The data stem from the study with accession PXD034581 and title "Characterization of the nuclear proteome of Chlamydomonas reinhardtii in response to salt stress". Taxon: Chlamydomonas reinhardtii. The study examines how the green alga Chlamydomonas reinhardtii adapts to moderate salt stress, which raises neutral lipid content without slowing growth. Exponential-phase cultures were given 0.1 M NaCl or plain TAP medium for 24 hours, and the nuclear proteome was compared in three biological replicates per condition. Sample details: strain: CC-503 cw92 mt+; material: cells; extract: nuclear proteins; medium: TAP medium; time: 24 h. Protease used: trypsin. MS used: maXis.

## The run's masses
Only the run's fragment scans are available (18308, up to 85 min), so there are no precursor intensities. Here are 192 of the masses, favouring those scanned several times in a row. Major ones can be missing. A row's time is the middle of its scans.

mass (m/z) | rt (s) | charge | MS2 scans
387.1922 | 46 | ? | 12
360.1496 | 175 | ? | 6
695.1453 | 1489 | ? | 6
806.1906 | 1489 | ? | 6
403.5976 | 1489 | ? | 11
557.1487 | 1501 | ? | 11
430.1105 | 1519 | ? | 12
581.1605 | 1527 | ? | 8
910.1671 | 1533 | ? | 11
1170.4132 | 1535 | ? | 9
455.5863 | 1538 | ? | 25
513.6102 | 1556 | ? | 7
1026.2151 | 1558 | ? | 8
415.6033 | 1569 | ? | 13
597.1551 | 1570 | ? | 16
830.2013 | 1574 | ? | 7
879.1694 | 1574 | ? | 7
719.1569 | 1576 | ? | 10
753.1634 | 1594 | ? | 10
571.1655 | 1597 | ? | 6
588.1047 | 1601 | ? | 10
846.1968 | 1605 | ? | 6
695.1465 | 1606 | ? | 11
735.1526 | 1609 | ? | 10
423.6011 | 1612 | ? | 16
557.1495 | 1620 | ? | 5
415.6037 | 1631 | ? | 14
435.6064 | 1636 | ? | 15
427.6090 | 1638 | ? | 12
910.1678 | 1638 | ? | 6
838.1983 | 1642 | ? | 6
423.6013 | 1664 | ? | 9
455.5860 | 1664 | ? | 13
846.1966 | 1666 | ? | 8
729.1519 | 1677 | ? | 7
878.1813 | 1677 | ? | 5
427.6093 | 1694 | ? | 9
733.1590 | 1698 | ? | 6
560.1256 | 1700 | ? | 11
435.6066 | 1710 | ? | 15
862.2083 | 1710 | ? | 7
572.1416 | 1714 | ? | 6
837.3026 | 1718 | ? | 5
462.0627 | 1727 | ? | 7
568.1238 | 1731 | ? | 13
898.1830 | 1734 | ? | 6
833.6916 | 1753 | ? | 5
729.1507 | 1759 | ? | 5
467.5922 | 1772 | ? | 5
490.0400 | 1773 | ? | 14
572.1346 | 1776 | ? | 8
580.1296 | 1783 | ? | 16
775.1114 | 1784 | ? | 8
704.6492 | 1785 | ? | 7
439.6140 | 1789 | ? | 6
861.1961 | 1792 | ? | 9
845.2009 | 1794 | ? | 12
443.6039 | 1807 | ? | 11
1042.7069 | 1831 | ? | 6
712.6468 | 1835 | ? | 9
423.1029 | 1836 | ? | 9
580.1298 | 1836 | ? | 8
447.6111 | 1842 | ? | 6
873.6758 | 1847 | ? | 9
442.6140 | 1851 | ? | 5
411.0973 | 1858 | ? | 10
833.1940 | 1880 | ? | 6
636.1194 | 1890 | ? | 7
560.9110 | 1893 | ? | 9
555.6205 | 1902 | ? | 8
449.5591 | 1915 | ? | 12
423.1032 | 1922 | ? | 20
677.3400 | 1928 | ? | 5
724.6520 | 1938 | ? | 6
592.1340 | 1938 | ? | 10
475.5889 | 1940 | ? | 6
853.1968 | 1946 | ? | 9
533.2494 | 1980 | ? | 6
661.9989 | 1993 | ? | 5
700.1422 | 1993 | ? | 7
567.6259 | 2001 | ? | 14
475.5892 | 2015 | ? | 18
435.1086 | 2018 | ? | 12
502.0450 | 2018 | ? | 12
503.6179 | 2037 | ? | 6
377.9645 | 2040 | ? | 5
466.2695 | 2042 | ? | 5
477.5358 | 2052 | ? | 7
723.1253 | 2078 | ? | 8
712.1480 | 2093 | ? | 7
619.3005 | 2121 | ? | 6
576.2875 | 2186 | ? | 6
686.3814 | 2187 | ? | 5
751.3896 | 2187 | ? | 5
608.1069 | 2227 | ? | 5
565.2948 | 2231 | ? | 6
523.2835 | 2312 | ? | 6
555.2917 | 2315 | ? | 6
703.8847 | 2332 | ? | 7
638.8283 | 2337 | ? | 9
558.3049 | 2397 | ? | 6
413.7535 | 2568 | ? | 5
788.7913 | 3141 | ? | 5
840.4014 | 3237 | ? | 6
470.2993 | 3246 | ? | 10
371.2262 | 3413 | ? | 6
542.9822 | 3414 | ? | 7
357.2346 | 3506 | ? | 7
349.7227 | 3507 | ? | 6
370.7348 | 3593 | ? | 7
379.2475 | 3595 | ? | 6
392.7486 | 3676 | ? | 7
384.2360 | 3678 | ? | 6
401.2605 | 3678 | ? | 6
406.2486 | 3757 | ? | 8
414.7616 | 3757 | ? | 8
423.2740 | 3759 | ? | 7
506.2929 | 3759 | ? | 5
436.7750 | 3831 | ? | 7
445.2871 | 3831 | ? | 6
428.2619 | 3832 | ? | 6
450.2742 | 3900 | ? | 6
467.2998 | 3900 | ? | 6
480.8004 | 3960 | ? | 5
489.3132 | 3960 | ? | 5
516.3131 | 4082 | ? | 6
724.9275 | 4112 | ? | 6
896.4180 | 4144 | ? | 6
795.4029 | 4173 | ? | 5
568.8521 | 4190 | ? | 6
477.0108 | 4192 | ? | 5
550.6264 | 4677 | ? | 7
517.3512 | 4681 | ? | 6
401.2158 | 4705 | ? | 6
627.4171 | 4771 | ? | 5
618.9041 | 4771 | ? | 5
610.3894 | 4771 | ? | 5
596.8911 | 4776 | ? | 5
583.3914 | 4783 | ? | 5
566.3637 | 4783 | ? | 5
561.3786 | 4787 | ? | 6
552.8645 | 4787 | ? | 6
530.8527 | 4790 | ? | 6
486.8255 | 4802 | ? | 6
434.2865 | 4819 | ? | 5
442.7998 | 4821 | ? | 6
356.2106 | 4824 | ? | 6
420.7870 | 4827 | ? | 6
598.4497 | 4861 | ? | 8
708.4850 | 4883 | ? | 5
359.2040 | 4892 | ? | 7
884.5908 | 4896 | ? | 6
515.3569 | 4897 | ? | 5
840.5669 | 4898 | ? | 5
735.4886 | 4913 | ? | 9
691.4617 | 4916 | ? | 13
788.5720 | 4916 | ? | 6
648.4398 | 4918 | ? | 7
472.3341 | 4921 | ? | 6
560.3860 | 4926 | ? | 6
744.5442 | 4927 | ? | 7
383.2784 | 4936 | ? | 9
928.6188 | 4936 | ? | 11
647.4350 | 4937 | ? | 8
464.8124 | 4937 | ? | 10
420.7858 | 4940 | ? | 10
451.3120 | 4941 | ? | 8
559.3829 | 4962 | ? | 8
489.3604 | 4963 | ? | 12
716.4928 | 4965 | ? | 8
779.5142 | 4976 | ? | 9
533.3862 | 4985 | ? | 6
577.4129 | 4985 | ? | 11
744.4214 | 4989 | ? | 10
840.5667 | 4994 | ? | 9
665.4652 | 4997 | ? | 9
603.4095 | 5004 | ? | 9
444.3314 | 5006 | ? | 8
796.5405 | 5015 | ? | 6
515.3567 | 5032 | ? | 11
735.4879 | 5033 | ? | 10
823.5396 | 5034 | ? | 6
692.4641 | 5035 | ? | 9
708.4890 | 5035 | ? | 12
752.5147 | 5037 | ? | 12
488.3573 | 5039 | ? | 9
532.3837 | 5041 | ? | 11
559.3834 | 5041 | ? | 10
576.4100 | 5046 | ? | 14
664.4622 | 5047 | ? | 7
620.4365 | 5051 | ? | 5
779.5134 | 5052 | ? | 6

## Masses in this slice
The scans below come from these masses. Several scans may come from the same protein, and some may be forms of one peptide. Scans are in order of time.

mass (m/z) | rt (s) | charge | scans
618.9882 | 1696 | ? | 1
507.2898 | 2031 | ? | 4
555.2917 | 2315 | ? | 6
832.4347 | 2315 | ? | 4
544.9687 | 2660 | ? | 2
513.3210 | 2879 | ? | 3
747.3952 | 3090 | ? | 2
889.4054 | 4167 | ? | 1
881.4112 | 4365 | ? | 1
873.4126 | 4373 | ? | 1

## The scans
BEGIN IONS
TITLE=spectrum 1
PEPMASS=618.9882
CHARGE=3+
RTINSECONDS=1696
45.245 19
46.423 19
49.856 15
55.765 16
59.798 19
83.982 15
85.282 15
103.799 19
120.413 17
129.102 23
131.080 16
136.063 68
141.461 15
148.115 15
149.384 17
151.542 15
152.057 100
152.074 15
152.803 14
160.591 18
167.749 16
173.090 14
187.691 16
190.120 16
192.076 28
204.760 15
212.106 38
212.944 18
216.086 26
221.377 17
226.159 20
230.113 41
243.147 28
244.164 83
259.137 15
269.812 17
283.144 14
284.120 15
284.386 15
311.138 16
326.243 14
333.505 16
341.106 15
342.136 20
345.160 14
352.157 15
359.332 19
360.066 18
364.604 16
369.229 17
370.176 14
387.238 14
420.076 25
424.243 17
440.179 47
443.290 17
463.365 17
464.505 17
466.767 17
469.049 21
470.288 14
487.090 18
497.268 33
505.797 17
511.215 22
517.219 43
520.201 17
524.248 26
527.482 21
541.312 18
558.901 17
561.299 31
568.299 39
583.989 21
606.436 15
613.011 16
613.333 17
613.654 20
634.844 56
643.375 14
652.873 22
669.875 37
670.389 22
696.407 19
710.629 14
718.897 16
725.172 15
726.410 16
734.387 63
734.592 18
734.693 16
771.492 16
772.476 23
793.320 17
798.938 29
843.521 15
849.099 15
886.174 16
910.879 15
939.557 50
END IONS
Matched peaks: 244.164 (y(2)), 443.290 (y(4)), 643.375 (y(6)), 939.557 (y(9)), 470.288 (y(9)^2+), 505.797 (y(10)^2+), 669.875 (y(14)^2+), 734.387 (y(15)^2+), 517.219 (b(5)), 129.102 (y(1)-H2O), 370.176 (b(4)-H2O), 131.080 (a(2))
First choice: SATQEAGAEAPAKAEAKPK
Match probability: 0.90

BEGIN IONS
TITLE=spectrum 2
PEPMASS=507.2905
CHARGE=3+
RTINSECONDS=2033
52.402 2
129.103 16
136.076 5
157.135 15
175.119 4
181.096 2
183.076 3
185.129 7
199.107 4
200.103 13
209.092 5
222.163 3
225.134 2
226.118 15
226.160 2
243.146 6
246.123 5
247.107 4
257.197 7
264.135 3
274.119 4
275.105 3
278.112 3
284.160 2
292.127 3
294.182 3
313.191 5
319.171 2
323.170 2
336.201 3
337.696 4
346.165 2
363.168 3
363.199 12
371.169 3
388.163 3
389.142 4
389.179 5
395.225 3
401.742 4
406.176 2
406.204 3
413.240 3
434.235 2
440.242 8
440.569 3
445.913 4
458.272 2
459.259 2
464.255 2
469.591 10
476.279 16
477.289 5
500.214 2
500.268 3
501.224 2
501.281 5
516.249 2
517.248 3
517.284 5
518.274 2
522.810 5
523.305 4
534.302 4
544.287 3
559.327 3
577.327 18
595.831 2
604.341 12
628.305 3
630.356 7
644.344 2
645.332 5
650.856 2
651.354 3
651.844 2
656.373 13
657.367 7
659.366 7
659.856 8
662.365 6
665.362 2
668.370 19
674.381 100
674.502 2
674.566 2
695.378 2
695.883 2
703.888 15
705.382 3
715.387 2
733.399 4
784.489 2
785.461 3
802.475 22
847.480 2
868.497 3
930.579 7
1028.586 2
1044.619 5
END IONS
Matched peaks: 175.119 (y(1)), 363.199 (y(3)), 476.279 (y(4)), 577.327 (y(5)), 674.381 (y(6)), 337.696 (y(6)^2+), 802.475 (y(7)), 401.742 (y(7)^2+), 930.579 (y(8)), 1044.619 (y(9)), 522.810 (y(9)^2+), 604.341 (y(10)^2+), 668.370 (y(11)^2+), 703.888 (y(12)^2+), 185.129 (b(2)), 313.191 (b(3)), 458.272 (y(4)-H2O), 459.259 (y(4)-NH3), 559.327 (y(5)-H2O), 656.373 (y(6)-H2O), 657.367 (y(6)-NH3), 785.461 (y(7)-NH3), 595.831 (y(10)-NH3^2+), 659.366 (y(11)-H2O^2+), 659.856 (y(11)-NH3^2+), 695.378 (y(12)-NH3^2+), 157.135 (a(2)), 501.281 (p-H2O^3+), 181.096 (PT-H2O internal), 199.107 (PT internal), 200.103 (AQ internal), 243.146 (NK internal), 257.197 (KK internal), 264.135 (QY-CO internal), 278.112 (YN internal), 292.127 (QY internal), 363.168 (AQY internal), 413.240 (PTLT internal), 500.268 (PTLTS internal), 534.302 (YNKK internal), 136.076 (immonium Y), 695.883 (y(12)-NH3^2+ M+1)
First choice: LAQYNKKPTLTSR
Match probability: 0.99

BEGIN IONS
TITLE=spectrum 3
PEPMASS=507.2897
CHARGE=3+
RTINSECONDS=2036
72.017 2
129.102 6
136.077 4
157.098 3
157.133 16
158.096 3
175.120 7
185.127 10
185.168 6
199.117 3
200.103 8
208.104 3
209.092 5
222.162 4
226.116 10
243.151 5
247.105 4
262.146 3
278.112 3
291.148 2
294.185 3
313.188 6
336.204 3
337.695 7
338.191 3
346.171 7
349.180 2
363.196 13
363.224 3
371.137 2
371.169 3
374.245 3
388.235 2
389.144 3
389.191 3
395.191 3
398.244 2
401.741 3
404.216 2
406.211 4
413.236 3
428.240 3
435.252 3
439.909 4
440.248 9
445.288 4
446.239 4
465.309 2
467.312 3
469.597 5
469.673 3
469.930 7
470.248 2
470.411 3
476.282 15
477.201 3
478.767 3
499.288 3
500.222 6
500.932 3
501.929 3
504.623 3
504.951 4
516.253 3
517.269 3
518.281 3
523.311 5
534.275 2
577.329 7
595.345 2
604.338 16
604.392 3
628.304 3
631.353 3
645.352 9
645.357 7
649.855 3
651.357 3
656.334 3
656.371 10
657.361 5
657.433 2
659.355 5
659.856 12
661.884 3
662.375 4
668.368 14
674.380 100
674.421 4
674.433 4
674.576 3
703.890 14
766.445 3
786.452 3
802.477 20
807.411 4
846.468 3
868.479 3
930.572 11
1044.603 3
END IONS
The same precursor as scan 2 and at about the same time. The peaks in common include that scan's y(6), y(6)^2+, y(7), y(7)^2+, y(8), y(10)^2+, y(11)^2+ and y(12)^2+.
Matched peaks: 175.120 (y(1)), 262.146 (y(2)), 363.196 (y(3)), 476.282 (y(4)), 577.329 (y(5)), 674.380 (y(6)), 337.695 (y(6)^2+), 802.477 (y(7)), 401.741 (y(7)^2+), 930.572 (y(8)), 604.338 (y(10)^2+), 668.368 (y(11)^2+), 703.890 (y(12)^2+), 469.597 (y(12)^3+), 185.127 (b(2)), 313.188 (b(3)), 846.468 (b(7)), 1044.603 (b(9)), 346.171 (y(3)-NH3), 656.371 (y(6)-H2O), 657.361 (y(6)-NH3), 595.345 (y(10)-H2O^2+), 659.355 (y(11)-H2O^2+), 659.856 (y(11)-NH3^2+), 157.133 (a(2)), 200.103 (AQ internal), 278.112 (YN internal), 406.211 (YNK internal), 413.236 (PTLT internal), 136.077 (immonium Y), 469.930 (y(12)^3+ M+1)
First choice: LAQYNKKPTLTSR
Match probability: 0.99

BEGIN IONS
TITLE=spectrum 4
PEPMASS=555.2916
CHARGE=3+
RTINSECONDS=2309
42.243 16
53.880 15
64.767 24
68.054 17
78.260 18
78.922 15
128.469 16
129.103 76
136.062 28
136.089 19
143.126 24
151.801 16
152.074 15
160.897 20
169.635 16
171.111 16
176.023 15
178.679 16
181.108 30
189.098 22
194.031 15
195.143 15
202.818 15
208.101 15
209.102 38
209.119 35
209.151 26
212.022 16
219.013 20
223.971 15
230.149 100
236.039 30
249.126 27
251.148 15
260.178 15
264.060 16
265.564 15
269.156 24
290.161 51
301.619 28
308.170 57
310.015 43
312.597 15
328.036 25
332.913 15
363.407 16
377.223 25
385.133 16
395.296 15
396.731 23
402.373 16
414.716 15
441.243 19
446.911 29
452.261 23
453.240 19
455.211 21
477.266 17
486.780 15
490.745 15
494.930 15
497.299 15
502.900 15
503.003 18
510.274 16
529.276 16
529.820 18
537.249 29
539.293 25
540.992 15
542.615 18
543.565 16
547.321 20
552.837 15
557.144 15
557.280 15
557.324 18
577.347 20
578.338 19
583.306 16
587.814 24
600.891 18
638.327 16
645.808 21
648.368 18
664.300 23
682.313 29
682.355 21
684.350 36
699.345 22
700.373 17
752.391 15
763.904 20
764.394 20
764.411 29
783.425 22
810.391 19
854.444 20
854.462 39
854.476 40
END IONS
Matched peaks: 455.211 (y(4)), 583.306 (y(5)), 684.350 (y(6)), 783.425 (y(7)), 854.462 (y(8)), 763.904 (y(15)^2+), 209.102 (b(2)), 308.170 (b(3)), 682.313 (b(7)), 290.161 (b(3)-H2O), 189.098 (b(4)-H2O^2+), 664.300 (b(7)-H2O), 764.394 (b(15)-NH3^2+), 181.108 (a(2)), 764.411 (y(15)^2+ M+1)
First choice: HAVSEGTKAVTKFTST
Match probability: 0.99

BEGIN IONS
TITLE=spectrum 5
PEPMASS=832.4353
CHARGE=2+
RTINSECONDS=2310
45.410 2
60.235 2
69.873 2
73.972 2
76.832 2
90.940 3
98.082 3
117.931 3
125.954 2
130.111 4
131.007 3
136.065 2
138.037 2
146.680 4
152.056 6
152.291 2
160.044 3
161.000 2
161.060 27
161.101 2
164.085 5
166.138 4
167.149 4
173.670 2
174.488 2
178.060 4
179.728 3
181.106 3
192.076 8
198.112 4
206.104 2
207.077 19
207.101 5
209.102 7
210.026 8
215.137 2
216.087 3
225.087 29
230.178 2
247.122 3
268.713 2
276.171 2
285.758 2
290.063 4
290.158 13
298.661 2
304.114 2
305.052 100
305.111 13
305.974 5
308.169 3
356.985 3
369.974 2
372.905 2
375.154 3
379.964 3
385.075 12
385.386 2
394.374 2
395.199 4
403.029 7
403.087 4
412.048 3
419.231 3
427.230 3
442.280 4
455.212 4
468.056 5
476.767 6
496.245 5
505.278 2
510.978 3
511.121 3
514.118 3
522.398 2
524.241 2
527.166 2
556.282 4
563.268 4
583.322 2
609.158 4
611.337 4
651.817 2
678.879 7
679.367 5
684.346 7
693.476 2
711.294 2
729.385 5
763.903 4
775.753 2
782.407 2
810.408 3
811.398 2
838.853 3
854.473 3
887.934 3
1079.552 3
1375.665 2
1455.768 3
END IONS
The same neutral mass as scan 4, in a different charge state and at about the same time. Recurring here: that scan's b(2), b(3), y(4), y(6), y(8) and y(15)^2+.
Matched peaks: 207.101 (y(2)), 455.212 (y(4)), 684.346 (y(6)), 854.473 (y(8)), 1455.768 (y(14)), 763.903 (y(15)^2+), 209.102 (b(2)), 308.169 (b(3)), 395.199 (b(4)), 524.241 (b(5)), 810.408 (b(8)), 678.879 (b(13)^2+), 729.385 (b(14)^2+), 290.158 (b(3)-H2O), 563.268 (b(6)-H2O), 181.106 (a(2)), 496.245 (a(5)), 782.407 (a(8))
First choice: HAVSEGTKAVTKFTST
Match probability: 0.90

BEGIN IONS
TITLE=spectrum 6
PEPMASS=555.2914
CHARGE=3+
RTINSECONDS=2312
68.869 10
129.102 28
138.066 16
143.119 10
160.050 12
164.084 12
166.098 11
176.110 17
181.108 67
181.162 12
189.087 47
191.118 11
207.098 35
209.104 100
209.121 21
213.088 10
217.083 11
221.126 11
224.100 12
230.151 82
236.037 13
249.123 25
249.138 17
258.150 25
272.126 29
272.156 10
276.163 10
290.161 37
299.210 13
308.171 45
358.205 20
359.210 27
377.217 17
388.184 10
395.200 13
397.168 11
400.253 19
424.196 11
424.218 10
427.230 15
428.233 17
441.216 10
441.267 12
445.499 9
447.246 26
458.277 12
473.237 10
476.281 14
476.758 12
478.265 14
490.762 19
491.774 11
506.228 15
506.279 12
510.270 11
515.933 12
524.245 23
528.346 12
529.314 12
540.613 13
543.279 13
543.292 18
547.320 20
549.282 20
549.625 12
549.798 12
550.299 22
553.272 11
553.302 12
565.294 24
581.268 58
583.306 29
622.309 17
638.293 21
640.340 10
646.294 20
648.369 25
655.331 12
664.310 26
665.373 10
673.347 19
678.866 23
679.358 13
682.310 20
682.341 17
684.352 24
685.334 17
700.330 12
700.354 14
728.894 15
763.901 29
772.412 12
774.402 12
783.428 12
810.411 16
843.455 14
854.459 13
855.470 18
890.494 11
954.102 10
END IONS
Same precursor as scan 4 and at about the same time. Shared peaks include scan 4's b(2), b(3), b(7), y(5), y(6), y(7), y(8) and y(15)^2+.
Matched peaks: 207.098 (y(2)), 583.306 (y(5)), 684.352 (y(6)), 783.428 (y(7)), 854.459 (y(8)), 491.774 (y(9)^2+), 763.901 (y(15)^2+), 209.104 (b(2)), 308.171 (b(3)), 395.200 (b(4)), 524.245 (b(5)), 581.268 (b(6)), 682.310 (b(7)), 810.411 (b(8)), 490.762 (b(10)^2+), 678.866 (b(13)^2+), 189.087 (y(2)-H2O), 565.294 (y(5)-H2O), 290.161 (b(3)-H2O), 506.228 (b(5)-H2O), 664.310 (b(7)-H2O), 181.108 (a(2)), 553.272 (a(6)), 549.282 (p-H2O^3+), 549.625 (p-NH3^3+), 299.210 (KAV internal), 358.205 (GTKA internal), 377.217 (TKF internal), 400.253 (TKAV internal), 478.265 (TKFT internal)
First choice: HAVSEGTKAVTKFTST
Match probability: 0.99

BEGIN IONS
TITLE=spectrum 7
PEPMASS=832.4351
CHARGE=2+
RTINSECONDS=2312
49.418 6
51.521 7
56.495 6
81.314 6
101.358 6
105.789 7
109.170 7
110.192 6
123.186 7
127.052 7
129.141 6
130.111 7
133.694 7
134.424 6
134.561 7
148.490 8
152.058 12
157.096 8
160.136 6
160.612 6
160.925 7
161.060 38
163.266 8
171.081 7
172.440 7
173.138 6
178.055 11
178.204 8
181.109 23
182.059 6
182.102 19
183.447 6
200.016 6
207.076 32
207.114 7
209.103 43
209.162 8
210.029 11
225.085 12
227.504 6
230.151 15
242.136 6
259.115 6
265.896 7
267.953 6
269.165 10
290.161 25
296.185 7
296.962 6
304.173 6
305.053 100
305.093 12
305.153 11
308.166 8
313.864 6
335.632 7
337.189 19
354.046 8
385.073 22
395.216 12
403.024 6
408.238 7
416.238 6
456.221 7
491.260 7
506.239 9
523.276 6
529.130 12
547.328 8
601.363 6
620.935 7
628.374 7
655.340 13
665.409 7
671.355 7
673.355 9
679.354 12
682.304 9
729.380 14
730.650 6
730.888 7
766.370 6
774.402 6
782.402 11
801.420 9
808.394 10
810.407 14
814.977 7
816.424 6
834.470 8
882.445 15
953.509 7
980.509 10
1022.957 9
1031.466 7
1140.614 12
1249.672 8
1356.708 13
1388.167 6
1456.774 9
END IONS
The same precursor as scan 5 and at about the same time. The peaks in common include that scan's b(2), b(3), b(8) and b(14)^2+.
Matched peaks: 1140.614 (y(11)), 209.103 (b(2)), 308.166 (b(3)), 682.304 (b(7)), 810.407 (b(8)), 980.509 (b(10)), 1356.708 (b(13)), 729.380 (b(14)^2+), 290.161 (b(3)-H2O), 506.239 (b(5)-H2O), 181.109 (a(2)), 782.402 (a(8))
First choice: HAVSEGTKAVTKFTST
Match probability: 0.99

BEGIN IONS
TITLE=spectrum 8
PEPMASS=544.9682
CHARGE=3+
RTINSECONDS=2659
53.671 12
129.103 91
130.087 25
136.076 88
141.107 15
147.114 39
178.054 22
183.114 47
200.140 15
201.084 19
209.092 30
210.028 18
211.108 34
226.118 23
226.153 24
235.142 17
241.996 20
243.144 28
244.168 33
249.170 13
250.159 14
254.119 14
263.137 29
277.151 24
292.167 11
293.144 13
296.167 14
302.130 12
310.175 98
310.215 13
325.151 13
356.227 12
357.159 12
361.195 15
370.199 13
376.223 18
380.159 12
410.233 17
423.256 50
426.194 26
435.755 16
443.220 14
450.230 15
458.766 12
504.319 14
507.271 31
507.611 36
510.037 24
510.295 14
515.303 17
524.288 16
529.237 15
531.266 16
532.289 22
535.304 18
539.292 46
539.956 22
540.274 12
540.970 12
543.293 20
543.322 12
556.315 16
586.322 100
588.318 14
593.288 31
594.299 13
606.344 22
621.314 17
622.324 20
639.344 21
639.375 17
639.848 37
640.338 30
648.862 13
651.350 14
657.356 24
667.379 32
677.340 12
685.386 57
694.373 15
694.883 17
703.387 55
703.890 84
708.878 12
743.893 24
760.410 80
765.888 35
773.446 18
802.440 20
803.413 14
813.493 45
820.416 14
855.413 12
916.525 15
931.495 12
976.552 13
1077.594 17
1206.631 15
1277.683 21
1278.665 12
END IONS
Matched peaks: 147.114 (y(1)), 310.175 (y(2)), 423.256 (y(3)), 586.322 (y(4)), 685.386 (y(5)), 813.493 (y(6)), 976.552 (y(7)), 1077.594 (y(8)), 539.292 (y(8)^2+), 1206.631 (y(9)), 1277.683 (y(10)), 639.344 (y(10)^2+), 703.387 (y(11)^2+), 760.410 (y(12)^2+), 356.227 (b(3)), 556.315 (b(5)), 657.356 (b(6)), 820.416 (b(7)), 524.288 (b(9)^2+), 743.893 (b(12)^2+), 129.103 (y(1)-H2O), 130.087 (y(1)-NH3), 292.167 (y(2)-H2O), 293.144 (y(2)-NH3), 694.373 (y(11)-H2O^2+), 694.883 (y(11)-NH3^2+), 211.108 (b(2)-NH3), 410.233 (b(4)-NH3), 640.338 (b(6)-NH3), 931.495 (b(8)-NH3), 200.140 (a(2)), 201.084 (AE internal), 235.142 (VY-CO internal), 243.144 (NK internal), 263.137 (VY internal), 376.223 (VYI internal), 443.220 (NKAE internal), 504.319 (KVYI internal), 136.076 (immonium Y), 703.890 (y(11)^2+ M+1)
First choice: LNKAETYKVYIYK
Match probability: 0.99

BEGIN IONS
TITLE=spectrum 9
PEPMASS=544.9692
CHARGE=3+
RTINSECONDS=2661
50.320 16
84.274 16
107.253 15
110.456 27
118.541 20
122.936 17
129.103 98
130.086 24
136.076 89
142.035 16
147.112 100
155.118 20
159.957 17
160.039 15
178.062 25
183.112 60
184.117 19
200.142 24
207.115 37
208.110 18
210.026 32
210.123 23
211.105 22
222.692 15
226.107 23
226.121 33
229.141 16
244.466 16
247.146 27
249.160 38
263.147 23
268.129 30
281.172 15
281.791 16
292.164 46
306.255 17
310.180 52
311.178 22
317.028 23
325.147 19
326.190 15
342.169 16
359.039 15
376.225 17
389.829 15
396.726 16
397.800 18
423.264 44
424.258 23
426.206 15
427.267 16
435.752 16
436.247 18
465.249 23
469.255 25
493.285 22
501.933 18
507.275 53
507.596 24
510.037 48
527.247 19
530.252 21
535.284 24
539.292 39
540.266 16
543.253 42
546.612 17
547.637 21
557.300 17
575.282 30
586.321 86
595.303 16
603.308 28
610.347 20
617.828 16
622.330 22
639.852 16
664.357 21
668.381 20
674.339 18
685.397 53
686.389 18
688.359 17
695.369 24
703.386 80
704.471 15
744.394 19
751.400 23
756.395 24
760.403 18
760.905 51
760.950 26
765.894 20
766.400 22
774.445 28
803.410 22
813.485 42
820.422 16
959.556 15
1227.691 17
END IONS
The same precursor as scan 8 and at about the same time. The peaks in common include that scan's y(2), y(3), y(4), y(5), y(6), y(8)^2+, y(11)^2+ and y(12)^2+.
Matched peaks: 147.112 (y(1)), 310.180 (y(2)), 423.264 (y(3)), 586.321 (y(4)), 685.397 (y(5)), 813.485 (y(6)), 539.292 (y(8)^2+), 703.386 (y(11)^2+), 760.403 (y(12)^2+), 507.275 (y(12)^3+), 427.267 (b(4)), 820.422 (b(7)), 129.103 (y(1)-H2O), 130.086 (y(1)-NH3), 292.164 (y(2)-H2O), 595.303 (y(9)-NH3^2+), 751.400 (y(12)-H2O^2+), 210.123 (b(2)-H2O), 211.105 (b(2)-NH3), 200.142 (a(2)), 376.225 (VYI internal), 136.076 (immonium Y)
First choice: LNKAETYKVYIYK
Match probability: 0.99

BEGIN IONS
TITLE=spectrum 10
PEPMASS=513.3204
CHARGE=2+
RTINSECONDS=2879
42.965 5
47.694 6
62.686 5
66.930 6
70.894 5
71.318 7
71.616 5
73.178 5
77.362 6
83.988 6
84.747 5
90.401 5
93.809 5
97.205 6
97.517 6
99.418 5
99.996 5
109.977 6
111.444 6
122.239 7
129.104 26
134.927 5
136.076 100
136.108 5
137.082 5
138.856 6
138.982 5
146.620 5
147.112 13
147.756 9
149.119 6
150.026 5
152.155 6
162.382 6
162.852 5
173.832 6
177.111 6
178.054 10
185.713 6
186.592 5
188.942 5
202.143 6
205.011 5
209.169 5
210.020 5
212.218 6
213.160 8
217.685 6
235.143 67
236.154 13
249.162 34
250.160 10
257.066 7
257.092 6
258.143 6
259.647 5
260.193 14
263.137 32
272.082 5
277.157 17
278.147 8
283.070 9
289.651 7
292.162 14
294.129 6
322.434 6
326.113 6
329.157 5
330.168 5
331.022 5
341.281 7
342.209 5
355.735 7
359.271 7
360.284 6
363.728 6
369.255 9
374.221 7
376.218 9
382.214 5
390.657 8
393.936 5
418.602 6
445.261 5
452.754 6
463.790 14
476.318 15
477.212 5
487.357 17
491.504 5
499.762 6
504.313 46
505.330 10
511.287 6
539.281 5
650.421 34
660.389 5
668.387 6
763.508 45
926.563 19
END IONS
Matched peaks: 147.112 (y(1)), 260.193 (y(2)), 359.271 (y(3)), 487.357 (y(4)), 650.421 (y(5)), 763.508 (y(6)), 926.563 (y(7)), 463.790 (y(7)^2+), 263.137 (b(2)), 376.218 (b(3)), 539.281 (b(4)), 235.143 (a(2)), 511.287 (a(4)), 504.313 (p-H2O^2+), 213.160 (VL internal), 292.162 (YK internal), 136.076 (immonium Y)
First choice: VYIYKVLK
Match probability: 0.99

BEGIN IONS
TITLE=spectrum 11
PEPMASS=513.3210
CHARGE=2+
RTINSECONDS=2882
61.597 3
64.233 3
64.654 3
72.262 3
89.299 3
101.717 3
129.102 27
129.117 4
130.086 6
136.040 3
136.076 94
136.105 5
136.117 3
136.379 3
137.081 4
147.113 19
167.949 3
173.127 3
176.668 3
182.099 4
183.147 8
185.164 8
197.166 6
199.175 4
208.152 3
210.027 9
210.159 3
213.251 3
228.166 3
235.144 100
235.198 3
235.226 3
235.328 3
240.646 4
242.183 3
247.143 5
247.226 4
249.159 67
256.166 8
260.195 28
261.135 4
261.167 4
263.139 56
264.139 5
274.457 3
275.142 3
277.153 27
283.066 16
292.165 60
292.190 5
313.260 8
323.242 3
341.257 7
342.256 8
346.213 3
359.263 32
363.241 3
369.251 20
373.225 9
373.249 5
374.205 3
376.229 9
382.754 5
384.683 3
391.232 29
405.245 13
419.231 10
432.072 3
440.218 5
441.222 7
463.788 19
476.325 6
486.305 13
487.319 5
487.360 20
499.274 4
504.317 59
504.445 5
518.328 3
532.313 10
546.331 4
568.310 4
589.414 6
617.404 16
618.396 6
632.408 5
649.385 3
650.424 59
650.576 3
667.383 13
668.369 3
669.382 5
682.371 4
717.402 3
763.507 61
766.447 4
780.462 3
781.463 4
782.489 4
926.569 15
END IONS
Same precursor as scan 10 and at about the same time. Recurring here: that scan's y(1), y(2), y(3), y(4), y(5), y(6), y(7) and y(7)^2+.
Matched peaks: 147.113 (y(1)), 260.195 (y(2)), 359.263 (y(3)), 487.360 (y(4)), 650.424 (y(5)), 763.507 (y(6)), 926.569 (y(7)), 463.788 (y(7)^2+), 263.139 (b(2)), 667.383 (b(5)), 766.447 (b(6)), 129.102 (y(1)-H2O), 130.086 (y(1)-NH3), 341.257 (y(3)-H2O), 235.144 (a(2)), 504.317 (p-H2O^2+), 249.159 (YI-CO internal), 277.153 (YI internal), 292.165 (YK internal), 391.232 (YKV internal), 440.218 (YIY internal), 568.310 (YIYK internal), 136.076 (immonium Y)
First choice: VYIYKVLK
Match probability: 0.99

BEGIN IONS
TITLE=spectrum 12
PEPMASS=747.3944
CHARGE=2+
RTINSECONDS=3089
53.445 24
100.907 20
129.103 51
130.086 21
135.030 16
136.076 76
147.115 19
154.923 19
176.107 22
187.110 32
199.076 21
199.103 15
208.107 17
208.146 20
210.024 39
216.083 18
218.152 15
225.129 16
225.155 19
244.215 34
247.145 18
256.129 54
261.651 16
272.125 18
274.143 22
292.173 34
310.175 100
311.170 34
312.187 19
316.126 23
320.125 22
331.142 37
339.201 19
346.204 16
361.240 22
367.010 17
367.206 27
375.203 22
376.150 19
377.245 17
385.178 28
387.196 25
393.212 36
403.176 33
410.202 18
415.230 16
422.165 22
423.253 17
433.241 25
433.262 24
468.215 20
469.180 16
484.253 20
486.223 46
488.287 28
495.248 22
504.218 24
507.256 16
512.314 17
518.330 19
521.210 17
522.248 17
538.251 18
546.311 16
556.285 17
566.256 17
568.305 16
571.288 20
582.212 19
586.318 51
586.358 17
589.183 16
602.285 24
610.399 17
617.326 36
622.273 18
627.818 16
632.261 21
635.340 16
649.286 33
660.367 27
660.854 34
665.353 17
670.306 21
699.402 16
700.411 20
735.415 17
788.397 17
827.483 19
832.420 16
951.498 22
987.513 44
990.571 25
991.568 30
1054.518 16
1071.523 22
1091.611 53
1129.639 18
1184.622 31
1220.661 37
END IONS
Matched peaks: 147.115 (y(1)), 310.175 (y(2)), 423.253 (y(3)), 586.318 (y(4)), 699.402 (y(5)), 990.571 (y(7)), 1091.611 (y(8)), 546.311 (y(8)^2+), 1220.661 (y(9)), 660.367 (y(10)^2+), 274.143 (b(3)), 403.176 (b(4)), 1071.523 (b(9)), 1184.622 (b(10)), 129.103 (y(1)-H2O), 130.086 (y(1)-NH3), 256.129 (b(3)-H2O), 385.178 (b(4)-H2O), 486.223 (b(5)-H2O), 649.286 (b(6)-H2O), 1054.518 (b(9)-NH3), 665.353 (b(11)-H2O^2+), 375.203 (TYK-H2O internal), 393.212 (TYK internal), 518.330 (KLYI internal), 136.076 (immonium Y), 991.568 (y(7) M+1)
First choice: SSVETYKLYIYK
Match probability: 0.99

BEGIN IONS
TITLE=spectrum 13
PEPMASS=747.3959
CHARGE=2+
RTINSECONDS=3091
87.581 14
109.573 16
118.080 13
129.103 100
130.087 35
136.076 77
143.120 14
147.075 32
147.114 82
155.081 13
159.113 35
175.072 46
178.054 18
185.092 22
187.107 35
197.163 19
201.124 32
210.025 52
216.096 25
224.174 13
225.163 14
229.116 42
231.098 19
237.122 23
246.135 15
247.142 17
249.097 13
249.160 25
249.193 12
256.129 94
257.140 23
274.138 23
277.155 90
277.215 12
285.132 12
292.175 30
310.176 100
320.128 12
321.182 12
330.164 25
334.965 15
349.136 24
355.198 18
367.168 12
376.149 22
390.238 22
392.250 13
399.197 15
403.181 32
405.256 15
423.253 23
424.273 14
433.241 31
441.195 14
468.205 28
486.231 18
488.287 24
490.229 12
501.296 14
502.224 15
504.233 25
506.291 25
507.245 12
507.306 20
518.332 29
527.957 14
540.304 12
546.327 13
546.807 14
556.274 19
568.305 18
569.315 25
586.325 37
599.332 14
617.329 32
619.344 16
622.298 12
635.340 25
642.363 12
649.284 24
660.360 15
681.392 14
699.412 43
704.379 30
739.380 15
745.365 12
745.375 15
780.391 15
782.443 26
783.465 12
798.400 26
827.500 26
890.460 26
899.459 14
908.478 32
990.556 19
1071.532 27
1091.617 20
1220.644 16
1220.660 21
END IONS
Same precursor as scan 12 and at about the same time. The peaks in common include scan 12's y(2), y(3), y(4), y(5), y(7), y(8), y(9) and y(10)^2+.
Matched peaks: 147.114 (y(1)), 310.176 (y(2)), 423.253 (y(3)), 586.325 (y(4)), 699.412 (y(5)), 827.500 (y(6)), 990.556 (y(7)), 1091.617 (y(8)), 1220.660 (y(9)), 660.360 (y(10)^2+), 175.072 (b(2)), 274.138 (b(3)), 403.181 (b(4)), 504.233 (b(5)), 908.478 (b(8)), 1071.532 (b(9)), 129.103 (y(1)-H2O), 130.087 (y(1)-NH3), 256.129 (b(3)-H2O), 649.284 (b(6)-H2O), 890.460 (b(8)-H2O), 147.075 (a(2)), 330.164 (VET internal), 390.238 (LYI internal), 518.332 (KLYI internal), 136.076 (immonium Y)
First choice: SSVETYKLYIYK
Match probability: 0.99

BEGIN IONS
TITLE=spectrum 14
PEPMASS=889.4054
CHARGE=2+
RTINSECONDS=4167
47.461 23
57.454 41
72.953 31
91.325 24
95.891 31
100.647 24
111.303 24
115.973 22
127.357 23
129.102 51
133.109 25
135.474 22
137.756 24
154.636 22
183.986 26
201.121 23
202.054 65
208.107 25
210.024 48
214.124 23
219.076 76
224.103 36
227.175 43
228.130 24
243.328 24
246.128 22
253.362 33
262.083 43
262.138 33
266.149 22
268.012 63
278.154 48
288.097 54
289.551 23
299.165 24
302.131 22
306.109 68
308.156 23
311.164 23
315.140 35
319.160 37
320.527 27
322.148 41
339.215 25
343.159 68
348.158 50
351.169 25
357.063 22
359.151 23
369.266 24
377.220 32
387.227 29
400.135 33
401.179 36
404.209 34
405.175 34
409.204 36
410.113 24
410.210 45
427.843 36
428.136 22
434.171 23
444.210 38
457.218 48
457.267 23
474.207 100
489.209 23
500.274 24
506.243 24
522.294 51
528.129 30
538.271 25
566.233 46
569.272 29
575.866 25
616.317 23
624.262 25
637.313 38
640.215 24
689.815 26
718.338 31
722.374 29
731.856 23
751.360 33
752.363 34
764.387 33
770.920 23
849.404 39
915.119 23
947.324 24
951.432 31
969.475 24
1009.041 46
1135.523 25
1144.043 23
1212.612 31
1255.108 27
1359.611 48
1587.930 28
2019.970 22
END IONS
Matched peaks: 262.138 (y(2)), 409.204 (y(3)), 522.294 (y(4)), 637.313 (y(5)), 751.360 (y(6)), 1359.611 (y(11)), 219.076 (b(2)), 306.109 (b(3)), 566.233 (b(5)), 129.102 (y(1)-H2O), 288.097 (b(3)-H2O), 401.179 (b(4)-H2O)
First choice: AM(ox)SIM(ox)NSFINDIFDK
Match probability: 0.99

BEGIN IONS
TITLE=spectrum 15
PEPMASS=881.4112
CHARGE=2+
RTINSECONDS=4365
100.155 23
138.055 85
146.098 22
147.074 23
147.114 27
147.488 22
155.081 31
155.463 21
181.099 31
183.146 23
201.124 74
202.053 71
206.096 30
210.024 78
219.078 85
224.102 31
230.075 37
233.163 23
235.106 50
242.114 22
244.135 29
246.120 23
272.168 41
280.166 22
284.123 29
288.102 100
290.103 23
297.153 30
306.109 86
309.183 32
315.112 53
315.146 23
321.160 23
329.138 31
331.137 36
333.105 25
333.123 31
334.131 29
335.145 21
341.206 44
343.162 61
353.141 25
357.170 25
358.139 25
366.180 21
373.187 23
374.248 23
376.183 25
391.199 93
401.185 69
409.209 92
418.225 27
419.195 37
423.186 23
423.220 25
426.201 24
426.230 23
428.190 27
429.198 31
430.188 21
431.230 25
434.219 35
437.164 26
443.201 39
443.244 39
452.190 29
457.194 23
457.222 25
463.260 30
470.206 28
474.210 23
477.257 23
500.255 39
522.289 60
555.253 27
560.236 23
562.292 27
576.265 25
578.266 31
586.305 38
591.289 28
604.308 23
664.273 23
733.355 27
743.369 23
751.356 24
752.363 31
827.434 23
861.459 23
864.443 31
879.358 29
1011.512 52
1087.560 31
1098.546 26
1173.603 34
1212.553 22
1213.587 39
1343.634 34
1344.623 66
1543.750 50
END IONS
Against scan 14, this peptide measures about 15.99 Da lighter. Shared peaks include scan 14's b(2), b(3), y(3), y(4) and y(6). Shifted by that mass: scan 14's y(11) to 1343.634.
Matched peaks: 147.114 (y(1)), 409.209 (y(3)), 522.289 (y(4)), 751.356 (y(6)), 864.443 (y(7)), 1011.512 (y(8)), 1098.546 (y(9)), 1343.634 (y(11)), 1543.750 (y(13)), 219.078 (b(2)), 306.109 (b(3)), 419.195 (b(4)), 664.273 (b(6)), 391.199 (y(3)-H2O), 733.355 (y(6)-H2O), 155.081 (b(2)-CH4SO), 242.114 (b(3)-CH4SO), 288.102 (b(3)-H2O), 401.185 (b(4)-H2O), 315.112 (MNS-H2O internal), 333.123 (MNS internal), 343.162 (IND internal), 376.183 (DIF internal)
First choice: AM(ox)SIMNSFINDIFDK
Match probability: 0.99

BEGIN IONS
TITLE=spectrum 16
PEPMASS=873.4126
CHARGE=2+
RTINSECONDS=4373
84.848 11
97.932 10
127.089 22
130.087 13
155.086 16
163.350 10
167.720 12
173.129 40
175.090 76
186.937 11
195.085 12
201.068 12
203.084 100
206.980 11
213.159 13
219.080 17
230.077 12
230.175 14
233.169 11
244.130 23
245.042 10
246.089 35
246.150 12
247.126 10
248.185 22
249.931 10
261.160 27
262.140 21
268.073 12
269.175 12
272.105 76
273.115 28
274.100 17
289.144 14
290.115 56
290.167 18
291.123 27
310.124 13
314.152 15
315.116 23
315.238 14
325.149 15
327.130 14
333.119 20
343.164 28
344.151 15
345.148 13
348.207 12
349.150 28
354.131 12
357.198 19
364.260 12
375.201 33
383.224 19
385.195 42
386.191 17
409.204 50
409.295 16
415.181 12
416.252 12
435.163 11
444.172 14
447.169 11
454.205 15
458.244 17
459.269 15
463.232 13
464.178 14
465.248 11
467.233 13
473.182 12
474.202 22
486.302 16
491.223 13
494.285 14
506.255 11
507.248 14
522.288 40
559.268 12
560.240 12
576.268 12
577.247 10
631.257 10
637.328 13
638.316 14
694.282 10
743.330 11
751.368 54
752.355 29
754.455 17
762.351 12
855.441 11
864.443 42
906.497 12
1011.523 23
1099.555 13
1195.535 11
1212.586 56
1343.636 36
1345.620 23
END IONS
Relative to scan 15, the neutral mass is about 16.00 Da lighter. The peaks in common include that scan's y(3), y(4), y(6), y(7), y(8) and y(11). Moved by the same mass: that scan's b(2) to 203.084, b(3) to 290.115.
Matched peaks: 262.140 (y(2)), 409.204 (y(3)), 522.288 (y(4)), 637.328 (y(5)), 751.368 (y(6)), 864.443 (y(7)), 1011.523 (y(8)), 506.255 (y(8)^2+), 1212.586 (y(10)), 1343.636 (y(11)), 203.084 (b(2)), 290.115 (b(3)), 130.087 (y(1)-NH3), 244.130 (y(2)-H2O), 272.105 (b(3)-H2O), 385.195 (b(4)-H2O), 631.257 (b(6)-NH3), 175.090 (a(2)), 333.119 (MNS internal), 349.150 (NSF internal), 375.201 (FIN internal)
First choice: AMSIMNSFINDIFDK
Match probability: 0.99

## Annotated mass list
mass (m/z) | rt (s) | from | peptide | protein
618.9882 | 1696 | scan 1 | SATQEAGAEAPAKAEAKPK | a variant or close relative of Histone H2B.3 (P54346)
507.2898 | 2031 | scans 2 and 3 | LAQYNKKPTLTSR | a variant or close relative of Histone H2B.3 (P54346)
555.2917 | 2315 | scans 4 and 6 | HAVSEGTKAVTKFTST | a variant or close relative of Histone H2B.3 (P54346)
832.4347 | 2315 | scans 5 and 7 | HAVSEGTKAVTKFTST | a variant or close relative of Histone H2B.3 (P54346)
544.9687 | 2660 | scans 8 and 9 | LNKAETYKVYIYK | a variant or close relative of Histone H2B.3 (P54346)
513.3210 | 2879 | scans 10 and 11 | VYIYKVLK | a variant or close relative of Histone H2B.3 (P54346)
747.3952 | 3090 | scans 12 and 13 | SSVETYKLYIYK | a variant or close relative of Histone H2B.3 (P54346)
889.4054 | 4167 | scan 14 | AM(ox)SIM(ox)NSFINDIFDK | a variant or close relative of Histone H2B.3 (P54346)
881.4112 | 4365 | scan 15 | AM(ox)SIMNSFINDIFDK | a variant or close relative of Histone H2B.3 (P54346)
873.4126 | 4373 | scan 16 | AMSIMNSFINDIFDK | a variant or close relative of Histone H2B.3 (P54346)

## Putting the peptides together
- Scans 1, 2, 3, 4, 5, 6, 7, 8, 9, 10, 11, 12, 13, 14, 15 and 16: 7 peptides of Histone H2B.3 (P54346) or of its close relatives.